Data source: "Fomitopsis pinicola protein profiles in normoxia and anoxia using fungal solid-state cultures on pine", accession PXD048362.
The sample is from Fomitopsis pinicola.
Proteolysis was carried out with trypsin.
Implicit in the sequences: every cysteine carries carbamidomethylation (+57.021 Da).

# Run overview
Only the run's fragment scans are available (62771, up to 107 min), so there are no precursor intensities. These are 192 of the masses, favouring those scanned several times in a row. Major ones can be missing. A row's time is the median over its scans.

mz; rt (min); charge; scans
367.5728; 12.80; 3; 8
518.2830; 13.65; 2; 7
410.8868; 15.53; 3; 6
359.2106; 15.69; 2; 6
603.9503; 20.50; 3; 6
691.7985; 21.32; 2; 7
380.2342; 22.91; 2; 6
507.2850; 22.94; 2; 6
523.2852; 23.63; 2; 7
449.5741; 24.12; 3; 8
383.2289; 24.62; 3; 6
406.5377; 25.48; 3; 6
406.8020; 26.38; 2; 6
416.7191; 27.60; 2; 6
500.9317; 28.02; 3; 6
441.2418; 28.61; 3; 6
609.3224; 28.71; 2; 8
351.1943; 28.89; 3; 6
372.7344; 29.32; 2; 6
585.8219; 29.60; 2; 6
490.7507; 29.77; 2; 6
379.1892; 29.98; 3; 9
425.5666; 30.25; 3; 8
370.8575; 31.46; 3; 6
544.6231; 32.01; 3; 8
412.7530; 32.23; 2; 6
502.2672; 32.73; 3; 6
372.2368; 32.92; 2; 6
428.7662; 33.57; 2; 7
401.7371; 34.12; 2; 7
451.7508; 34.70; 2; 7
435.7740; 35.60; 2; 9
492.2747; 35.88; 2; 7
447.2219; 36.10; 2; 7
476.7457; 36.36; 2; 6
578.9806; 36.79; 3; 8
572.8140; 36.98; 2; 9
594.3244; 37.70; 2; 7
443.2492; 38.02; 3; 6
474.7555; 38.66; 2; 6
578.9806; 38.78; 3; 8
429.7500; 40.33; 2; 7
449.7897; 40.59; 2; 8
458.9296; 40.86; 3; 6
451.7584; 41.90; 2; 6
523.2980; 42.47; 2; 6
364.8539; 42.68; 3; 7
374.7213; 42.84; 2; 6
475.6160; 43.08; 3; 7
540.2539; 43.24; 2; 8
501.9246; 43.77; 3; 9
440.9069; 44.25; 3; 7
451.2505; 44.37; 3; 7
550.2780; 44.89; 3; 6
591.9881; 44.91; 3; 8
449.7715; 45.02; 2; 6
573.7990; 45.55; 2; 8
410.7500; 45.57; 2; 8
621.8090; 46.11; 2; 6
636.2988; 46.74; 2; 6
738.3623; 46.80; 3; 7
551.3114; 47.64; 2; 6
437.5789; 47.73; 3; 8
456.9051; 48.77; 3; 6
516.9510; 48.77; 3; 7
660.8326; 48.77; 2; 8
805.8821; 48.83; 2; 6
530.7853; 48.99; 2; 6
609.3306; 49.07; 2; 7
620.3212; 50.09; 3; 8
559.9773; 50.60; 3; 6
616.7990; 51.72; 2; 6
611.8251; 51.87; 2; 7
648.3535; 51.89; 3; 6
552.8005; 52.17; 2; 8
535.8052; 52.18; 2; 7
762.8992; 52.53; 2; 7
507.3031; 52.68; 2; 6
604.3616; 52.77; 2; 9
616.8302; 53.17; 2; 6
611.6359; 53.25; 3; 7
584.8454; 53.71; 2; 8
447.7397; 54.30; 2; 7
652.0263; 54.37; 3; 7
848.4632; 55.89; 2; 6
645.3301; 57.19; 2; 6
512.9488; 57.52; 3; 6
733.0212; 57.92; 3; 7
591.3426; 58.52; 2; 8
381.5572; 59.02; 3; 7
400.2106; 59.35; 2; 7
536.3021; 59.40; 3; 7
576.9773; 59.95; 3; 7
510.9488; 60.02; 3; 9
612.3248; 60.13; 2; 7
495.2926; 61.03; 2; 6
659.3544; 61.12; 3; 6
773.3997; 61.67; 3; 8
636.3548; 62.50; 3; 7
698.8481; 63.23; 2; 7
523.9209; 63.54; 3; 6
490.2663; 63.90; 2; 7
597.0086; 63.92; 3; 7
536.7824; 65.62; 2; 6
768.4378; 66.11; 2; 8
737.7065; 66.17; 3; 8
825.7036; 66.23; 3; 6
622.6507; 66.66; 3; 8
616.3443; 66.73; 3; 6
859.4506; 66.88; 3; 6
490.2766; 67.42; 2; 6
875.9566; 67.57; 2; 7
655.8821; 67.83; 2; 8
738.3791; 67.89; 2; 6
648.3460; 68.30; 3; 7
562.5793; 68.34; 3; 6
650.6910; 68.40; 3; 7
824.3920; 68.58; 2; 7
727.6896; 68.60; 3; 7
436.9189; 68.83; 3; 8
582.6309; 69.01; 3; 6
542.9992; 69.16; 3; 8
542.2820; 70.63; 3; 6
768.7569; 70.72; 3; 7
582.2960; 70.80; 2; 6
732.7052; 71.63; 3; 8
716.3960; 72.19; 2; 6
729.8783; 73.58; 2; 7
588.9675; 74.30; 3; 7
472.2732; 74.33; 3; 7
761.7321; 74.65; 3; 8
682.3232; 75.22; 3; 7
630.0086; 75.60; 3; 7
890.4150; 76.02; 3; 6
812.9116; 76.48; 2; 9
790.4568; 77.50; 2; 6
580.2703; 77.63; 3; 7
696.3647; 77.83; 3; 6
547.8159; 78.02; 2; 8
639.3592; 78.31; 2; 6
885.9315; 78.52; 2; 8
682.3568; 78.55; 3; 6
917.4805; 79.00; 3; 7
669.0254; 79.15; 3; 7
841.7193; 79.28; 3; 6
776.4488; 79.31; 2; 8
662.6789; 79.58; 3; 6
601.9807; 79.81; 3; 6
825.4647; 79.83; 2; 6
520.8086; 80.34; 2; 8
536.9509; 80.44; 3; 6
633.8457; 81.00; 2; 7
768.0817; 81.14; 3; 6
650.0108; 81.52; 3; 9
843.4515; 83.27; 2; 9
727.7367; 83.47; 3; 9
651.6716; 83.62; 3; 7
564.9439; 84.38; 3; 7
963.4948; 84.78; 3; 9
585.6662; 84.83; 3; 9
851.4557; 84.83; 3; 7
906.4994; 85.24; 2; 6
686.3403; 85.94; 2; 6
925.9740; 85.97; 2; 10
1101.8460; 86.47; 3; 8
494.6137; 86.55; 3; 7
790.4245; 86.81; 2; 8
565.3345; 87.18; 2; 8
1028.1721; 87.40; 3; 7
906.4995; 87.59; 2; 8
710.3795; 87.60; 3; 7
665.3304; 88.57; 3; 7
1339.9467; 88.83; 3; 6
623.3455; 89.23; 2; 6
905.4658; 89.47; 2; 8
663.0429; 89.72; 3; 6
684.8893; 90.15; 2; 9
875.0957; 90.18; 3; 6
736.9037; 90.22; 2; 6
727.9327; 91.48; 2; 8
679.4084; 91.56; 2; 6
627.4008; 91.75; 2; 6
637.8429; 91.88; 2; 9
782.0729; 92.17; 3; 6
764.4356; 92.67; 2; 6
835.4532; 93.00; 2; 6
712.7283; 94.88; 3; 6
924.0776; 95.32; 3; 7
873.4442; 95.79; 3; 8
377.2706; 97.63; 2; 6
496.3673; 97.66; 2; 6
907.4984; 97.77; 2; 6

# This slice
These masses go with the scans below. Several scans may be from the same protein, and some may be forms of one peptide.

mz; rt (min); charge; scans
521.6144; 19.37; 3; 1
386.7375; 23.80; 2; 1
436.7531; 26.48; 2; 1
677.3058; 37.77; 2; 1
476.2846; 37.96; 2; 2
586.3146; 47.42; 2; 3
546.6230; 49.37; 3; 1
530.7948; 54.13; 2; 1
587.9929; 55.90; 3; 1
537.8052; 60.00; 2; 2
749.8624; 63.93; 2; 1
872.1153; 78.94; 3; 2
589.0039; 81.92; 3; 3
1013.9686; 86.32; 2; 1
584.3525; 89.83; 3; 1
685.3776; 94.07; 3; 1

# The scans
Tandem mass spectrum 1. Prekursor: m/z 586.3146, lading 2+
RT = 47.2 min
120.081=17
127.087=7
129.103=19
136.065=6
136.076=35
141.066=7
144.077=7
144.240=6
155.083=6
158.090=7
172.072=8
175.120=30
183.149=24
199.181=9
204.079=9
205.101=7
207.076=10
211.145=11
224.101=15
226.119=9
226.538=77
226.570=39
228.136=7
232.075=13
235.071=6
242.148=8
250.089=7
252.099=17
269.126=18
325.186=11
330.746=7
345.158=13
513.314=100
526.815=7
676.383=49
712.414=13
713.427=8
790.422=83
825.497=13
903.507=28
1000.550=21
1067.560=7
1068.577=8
Interpretation: NGPLNYPQLR [0.85]; else NGPLNYPQIR [0.15]
Protein: Polyketide synthase (FOMPIDRAFT_55309, S8DP68, Fomitopsis schrenkii)
Fragment assignments, taking the likeliest candidate: 127.087 int. GP-CO | 136.076 immonium Y | 144.077 a2 | 155.083 int. GP | 158.090 y1-NH3 | 172.072 b2 | 175.120 y1 | 183.149 int. PL-CO | 211.145 int. PL | 226.119 int. PQ | 228.136 int. LN | 252.099 b3-NH3 | 269.126 b3 | 325.186 int. PLN | 513.314 y4 | 676.383 y5 | 790.422 y6 | 903.507 y7 | 1000.550 y8

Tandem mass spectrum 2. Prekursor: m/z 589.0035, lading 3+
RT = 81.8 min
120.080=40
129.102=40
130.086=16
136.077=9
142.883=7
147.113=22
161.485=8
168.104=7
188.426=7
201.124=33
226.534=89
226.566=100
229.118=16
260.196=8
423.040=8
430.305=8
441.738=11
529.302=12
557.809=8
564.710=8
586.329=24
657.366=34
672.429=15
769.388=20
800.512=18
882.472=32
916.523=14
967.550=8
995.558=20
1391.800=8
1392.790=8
Interpretation: ERADSPLLLIAGGLSPR [0.90]
Protein: Polyketide synthase (FOMPIDRAFT_55309, S8DP68, Fomitopsis schrenkii)
Fragment assignments: 441.738 b8^2+ | 529.302 y5 | 586.329 y6 | 657.366 y7 | 769.388 b7 | 882.472 b8 | 995.558 b9 | 1391.800 y14-NH3

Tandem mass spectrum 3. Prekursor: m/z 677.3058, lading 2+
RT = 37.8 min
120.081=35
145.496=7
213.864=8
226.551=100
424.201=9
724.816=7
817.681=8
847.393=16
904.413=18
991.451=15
Interpretation: GAFSSGPCMVANR [0.90]
Protein: Polyketide synthase (FOMPIDRAFT_55309, S8DP68, Fomitopsis schrenkii)
Fragment assignments: 120.081 immonium F | 424.201 y7^2+ | 847.393 y7 | 904.413 y8 | 991.451 y9

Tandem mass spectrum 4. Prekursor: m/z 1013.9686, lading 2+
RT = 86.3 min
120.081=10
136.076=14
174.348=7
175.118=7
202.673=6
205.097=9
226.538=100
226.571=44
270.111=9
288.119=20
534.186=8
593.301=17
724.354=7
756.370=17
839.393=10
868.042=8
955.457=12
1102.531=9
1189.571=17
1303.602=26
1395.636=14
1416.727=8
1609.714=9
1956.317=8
Interpretation: GFYDQLNSFAQYGPTYR [0.99]
Protein: Polyketide synthase (FOMPIDRAFT_55309, S8DP68, Fomitopsis schrenkii)
Fragment assignments: 120.081 immonium F | 136.076 immonium Y | 175.118 y1 | 205.097 b2 | 593.301 y5 | 756.370 y6 | 955.457 y8 | 1102.531 y9 | 1189.571 y10 | 1303.602 y11

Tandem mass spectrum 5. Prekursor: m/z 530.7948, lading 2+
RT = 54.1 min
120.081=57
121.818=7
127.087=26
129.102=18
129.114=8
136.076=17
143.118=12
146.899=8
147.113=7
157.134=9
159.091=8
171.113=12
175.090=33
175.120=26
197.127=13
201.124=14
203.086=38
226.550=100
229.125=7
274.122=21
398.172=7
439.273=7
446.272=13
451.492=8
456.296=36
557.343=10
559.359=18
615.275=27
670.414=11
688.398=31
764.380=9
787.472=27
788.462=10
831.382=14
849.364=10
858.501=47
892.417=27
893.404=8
Interpretation: AMAVELSIAR [0.99]
Protein: Polyketide synthase (FOMPIDRAFT_55309, S8DP68, Fomitopsis schrenkii)
Fragment assignments: 129.114 immonium R | 175.090 a2 | 175.120 y1 | 203.086 b2 | 229.125 y2-NH3 | 274.122 b3 | 446.272 y4 | 559.359 y5 | 688.398 y6 | 787.472 y7 | 858.501 y8

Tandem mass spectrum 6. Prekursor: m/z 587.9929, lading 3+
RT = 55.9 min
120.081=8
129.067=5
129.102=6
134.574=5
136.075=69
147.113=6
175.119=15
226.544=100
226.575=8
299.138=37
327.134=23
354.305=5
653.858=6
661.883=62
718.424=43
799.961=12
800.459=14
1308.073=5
Interpretation: YYLPSRLETLTIHR [0.90]
Protein: Polyketide synthase (FOMPIDRAFT_55309, S8DP68, Fomitopsis schrenkii)
Fragment assignments: 136.075 immonium Y | 175.119 y1 | 299.138 a2 | 327.134 b2 | 661.883 y11^2+ | 718.424 y12^2+ | 799.961 y13^2+ | 800.459 y13^2+ isotope

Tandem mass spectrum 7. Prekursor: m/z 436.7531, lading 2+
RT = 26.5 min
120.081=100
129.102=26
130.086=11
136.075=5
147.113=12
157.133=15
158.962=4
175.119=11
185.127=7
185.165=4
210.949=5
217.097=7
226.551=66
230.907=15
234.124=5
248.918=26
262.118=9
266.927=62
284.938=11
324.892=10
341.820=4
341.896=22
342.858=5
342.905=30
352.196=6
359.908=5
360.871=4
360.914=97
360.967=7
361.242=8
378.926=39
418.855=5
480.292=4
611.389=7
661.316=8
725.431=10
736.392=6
Interpretation: FNIHTLK [0.80]; else FNIHTIK [0.15]
Protein: Polyketide synthase (FOMPIDRAFT_55309, S8DP68, Fomitopsis schrenkii)
Fragment assignments, taking the likeliest candidate: 120.081 immonium F | 129.102 y1-H2O | 130.086 y1-NH3 | 147.113 y1 | 234.124 a2 | 262.118 b2 | 352.196 int. IHT | 361.242 y3 | 480.292 y4-H2O | 611.389 y5 | 725.431 y6

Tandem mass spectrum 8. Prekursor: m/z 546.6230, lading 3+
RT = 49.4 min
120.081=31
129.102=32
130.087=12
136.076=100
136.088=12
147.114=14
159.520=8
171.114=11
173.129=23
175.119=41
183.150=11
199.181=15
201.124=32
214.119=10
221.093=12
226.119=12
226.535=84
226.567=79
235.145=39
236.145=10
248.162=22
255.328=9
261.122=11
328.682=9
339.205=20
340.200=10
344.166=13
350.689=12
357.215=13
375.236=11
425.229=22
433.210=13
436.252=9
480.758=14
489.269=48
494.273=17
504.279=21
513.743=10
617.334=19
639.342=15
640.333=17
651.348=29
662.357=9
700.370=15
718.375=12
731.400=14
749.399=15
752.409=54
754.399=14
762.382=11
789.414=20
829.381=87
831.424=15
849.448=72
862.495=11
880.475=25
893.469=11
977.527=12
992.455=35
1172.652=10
Interpretation: KEVPYTAPTFEISR [0.99]
Protein: Polyketide synthase (FOMPIDRAFT_55309, S8DP68, Fomitopsis schrenkii)
Fragment assignments: 120.081 immonium F | 136.076 immonium Y | 175.119 y1 | 339.205 b3-H2O | 350.689 b6-H2O^2+ | 357.215 b3 | 375.236 y3 | 425.229 y7^2+ | 433.210 int. PYTA | 504.279 y4 | 617.334 b5 | 651.348 y5 | 700.370 b6-H2O | 718.375 b6 | 789.414 b7 | 849.448 y7

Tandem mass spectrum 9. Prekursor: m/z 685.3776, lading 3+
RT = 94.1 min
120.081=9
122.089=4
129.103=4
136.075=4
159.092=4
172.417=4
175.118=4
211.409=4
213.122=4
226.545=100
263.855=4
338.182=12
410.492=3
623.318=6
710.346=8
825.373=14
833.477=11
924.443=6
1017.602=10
Interpretation: KLIETTFLALVDSGIDYR [0.90]
Protein: Polyketide synthase (FOMPIDRAFT_55309, S8DP68, Fomitopsis schrenkii)
Fragment assignments: 120.081 immonium F | 136.075 immonium Y | 175.118 y1 | 338.182 y2 | 623.318 y5 | 710.346 y6 | 825.373 y7 | 833.477 b7 | 924.443 y8 | 1017.602 b9

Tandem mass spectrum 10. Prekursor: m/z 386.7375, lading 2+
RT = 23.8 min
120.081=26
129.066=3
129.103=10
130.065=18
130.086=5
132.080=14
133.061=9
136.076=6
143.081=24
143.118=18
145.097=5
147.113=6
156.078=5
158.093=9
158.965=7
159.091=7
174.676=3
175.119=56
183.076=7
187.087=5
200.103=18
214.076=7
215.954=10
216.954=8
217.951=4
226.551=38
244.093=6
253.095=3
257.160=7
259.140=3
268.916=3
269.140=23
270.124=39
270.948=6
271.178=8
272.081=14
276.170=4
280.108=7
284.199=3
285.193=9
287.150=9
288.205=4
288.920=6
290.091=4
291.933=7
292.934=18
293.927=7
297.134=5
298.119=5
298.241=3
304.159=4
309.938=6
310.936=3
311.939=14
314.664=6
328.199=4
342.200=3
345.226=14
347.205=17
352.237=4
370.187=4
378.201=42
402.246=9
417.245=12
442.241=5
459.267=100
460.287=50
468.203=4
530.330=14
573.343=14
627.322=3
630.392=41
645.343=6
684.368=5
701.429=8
Interpretation: AAGILATR [0.99]
Protein: Polyketide synthase (FOMPIDRAFT_55309, S8DP68, Fomitopsis schrenkii)
Fragment assignments: 143.081 b2 | 158.093 y1-NH3 | 175.119 y1 | 200.103 b3 | 259.140 y2-NH3 | 284.199 int. GIL | 347.205 y3 | 460.287 y4 | 630.392 y6 | 701.429 y7
Likely also present: QWGGGIR, charge 2, m/z 387.21; its peaks: 288.205 y2 | 345.226 y3 | 402.246 y4 | 459.267 y5 | 645.343 y6

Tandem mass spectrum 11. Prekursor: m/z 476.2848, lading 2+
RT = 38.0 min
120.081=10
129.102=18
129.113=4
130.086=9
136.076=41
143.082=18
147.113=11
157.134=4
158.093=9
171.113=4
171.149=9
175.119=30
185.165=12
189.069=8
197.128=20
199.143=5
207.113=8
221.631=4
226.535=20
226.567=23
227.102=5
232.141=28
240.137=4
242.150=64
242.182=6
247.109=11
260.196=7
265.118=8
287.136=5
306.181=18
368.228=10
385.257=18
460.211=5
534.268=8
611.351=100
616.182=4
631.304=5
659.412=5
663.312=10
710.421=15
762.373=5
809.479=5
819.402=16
Interpretation: AAVVPEPLR [0.98]
Protein: Polyketide synthase (FOMPIDRAFT_55309, S8DP68, Fomitopsis schrenkii)
Fragment assignments: 129.113 immonium R | 143.082 b2 | 158.093 y1-NH3 | 171.113 int. AV | 171.149 int. VV-CO | 175.119 y1 | 197.128 int. VP | 199.143 int. VV | 227.102 int. PE | 242.150 b3 | 306.181 y5^2+ | 368.228 y3-NH3 | 385.257 y3 | 611.351 y5 | 710.421 y6

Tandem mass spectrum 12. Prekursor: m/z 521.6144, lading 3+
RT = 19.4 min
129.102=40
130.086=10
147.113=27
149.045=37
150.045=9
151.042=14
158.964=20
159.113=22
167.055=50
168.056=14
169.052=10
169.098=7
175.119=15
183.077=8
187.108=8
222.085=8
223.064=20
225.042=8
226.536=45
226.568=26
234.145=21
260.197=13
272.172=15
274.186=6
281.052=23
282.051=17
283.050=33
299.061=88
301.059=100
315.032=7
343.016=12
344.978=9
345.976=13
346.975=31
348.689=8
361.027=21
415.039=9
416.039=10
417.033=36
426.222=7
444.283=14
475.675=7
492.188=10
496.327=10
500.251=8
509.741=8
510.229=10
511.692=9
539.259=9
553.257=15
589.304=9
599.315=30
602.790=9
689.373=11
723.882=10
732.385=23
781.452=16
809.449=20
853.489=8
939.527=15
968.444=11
Interpretation: VSAQTHSGLADHVIK [0.90]
Protein: Polyketide synthase (FOMPIDRAFT_55309, S8DP68, Fomitopsis schrenkii)
Fragment assignments: 129.102 y1-H2O | 130.086 y1-NH3 | 147.113 y1 | 159.113 a2 | 169.098 b2-H2O | 187.108 b2 | 260.197 y2 | 496.327 y4 | 602.790 b12^2+ | 732.385 y14^2+ | 939.527 y9

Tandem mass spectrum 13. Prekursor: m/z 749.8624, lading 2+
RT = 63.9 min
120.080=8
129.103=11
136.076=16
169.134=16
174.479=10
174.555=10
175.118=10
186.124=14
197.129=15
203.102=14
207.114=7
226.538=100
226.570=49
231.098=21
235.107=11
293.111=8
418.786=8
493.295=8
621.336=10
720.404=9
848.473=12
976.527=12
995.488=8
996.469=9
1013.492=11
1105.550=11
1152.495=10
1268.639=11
Interpretation: TEYEQQVEAVFR [0.99]
Protein: Polyketide synthase (FOMPIDRAFT_55309, S8DP68, Fomitopsis schrenkii)
Fragment assignments: 120.080 immonium F | 136.076 immonium Y | 175.118 y1 | 203.102 a2 | 231.098 b2 | 621.336 y5 | 720.404 y6 | 848.473 y7 | 976.527 y8 | 1105.550 y9 | 1268.639 y10

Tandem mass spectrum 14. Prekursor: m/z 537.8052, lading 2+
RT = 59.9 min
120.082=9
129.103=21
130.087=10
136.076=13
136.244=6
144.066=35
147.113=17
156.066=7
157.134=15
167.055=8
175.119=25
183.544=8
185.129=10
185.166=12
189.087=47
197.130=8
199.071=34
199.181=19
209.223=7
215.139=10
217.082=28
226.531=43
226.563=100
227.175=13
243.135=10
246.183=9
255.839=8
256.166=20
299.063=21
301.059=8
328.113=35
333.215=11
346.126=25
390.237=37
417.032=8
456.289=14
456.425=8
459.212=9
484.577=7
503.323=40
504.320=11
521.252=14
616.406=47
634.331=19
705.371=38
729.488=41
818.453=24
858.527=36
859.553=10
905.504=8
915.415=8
Interpretation: DTELLIGSVK [0.99]
Protein: Polyketide synthase (FOMPIDRAFT_55309, S8DP68, Fomitopsis schrenkii)
Fragment assignments: 129.103 y1-H2O | 130.087 y1-NH3 | 147.113 y1 | 189.087 a2 | 199.071 b2-H2O | 199.181 int. LL-CO | 215.139 int. EL-CO | 217.082 b2 | 227.175 int. LL | 243.135 int. EL | 246.183 y2 | 328.113 b3-H2O | 333.215 y3 | 346.126 b3 | 390.237 y4 | 459.212 b4 | 503.323 y5 | 616.406 y6 | 729.488 y7 | 858.527 y8

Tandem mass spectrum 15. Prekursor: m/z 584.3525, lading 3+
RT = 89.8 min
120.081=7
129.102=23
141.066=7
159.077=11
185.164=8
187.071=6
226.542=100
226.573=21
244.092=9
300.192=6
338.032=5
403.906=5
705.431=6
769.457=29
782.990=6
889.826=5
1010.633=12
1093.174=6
Interpretation: GEGVVSIVLKPLEAAIR [0.90]
Protein: Polyketide synthase (FOMPIDRAFT_55309, S8DP68, Fomitopsis schrenkii)
Fragment assignments: 159.077 a2 | 187.071 b2 | 244.092 b3 | 300.192 int. VSI | 769.457 y7 | 782.990 y15^2+ | 1010.633 y9

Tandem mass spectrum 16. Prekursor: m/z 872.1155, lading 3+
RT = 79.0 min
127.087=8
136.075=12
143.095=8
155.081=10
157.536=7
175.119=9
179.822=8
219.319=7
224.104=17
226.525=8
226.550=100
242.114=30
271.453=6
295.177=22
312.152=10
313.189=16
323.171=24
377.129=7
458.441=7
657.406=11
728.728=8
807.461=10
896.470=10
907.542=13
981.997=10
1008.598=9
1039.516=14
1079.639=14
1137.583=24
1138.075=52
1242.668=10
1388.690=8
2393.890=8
Interpretation: GPSVPVDTACSSTLYATHLAVQALR [0.90]
Protein: Polyketide synthase (FOMPIDRAFT_55309, S8DP68, Fomitopsis schrenkii)
Fragment assignments: 127.087 a2 | 136.075 immonium Y | 155.081 b2 | 175.119 y1 | 224.104 b3-H2O | 242.114 b3 | 313.189 int. QAL | 323.171 b4-H2O | 657.406 y6 | 907.542 y8 | 981.997 y18^2+ | 1008.598 y9 | 1039.516 y19^2+ | 1079.639 y10 | 1137.583 y21^2+ | 1138.075 y21^2+ isotope

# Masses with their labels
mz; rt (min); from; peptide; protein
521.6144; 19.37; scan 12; VSAQTHSGLADHVIK; Polyketide synthase (S8DP68)
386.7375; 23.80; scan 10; AAGILATR; Polyketide synthase (S8DP68)
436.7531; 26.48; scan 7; FNIHTLK (I or L uncertain); Polyketide synthase (S8DP68)
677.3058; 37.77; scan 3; GAFSSGPCMVANR; Polyketide synthase (S8DP68)
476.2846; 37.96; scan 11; AAVVPEPLR; Polyketide synthase (S8DP68)
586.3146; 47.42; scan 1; NGPLNYPQLR; Polyketide synthase (S8DP68)
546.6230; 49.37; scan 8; KEVPYTAPTFEISR; Polyketide synthase (S8DP68)
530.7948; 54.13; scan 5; AMAVELSIAR; Polyketide synthase (S8DP68)
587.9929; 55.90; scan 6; YYLPSRLETLTIHR; Polyketide synthase (S8DP68)
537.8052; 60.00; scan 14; DTELLIGSVK; Polyketide synthase (S8DP68)
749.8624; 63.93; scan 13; TEYEQQVEAVFR; Polyketide synthase (S8DP68)
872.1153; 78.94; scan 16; GPSVPVDTACSSTLYATHLAVQALR; Polyketide synthase (S8DP68)
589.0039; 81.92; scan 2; ERADSPLLLIAGGLSPR; Polyketide synthase (S8DP68)
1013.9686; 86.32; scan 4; GFYDQLNSFAQYGPTYR; Polyketide synthase (S8DP68)
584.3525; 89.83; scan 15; GEGVVSIVLKPLEAAIR; Polyketide synthase (S8DP68)
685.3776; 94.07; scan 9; KLIETTFLALVDSGIDYR; Polyketide synthase (S8DP68)

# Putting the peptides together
- Scans 1, 2, 3, 4, 5, 6, 7, 8, 9, 10, 11, 12, 13, 14, 15 and 16: 16 peptides of Polyketide synthase (FOMPIDRAFT_55309, S8DP68, Fomitopsis schrenkii). These scans cover residues 41-47, 89-106, 134-146, 155-179, 228-244, 321-330, 379-387, 430-446, 621-630, 699-706, 723-734, 867-880, 886-910, 1014-1030 and 1091-1104 of its 1896 residues.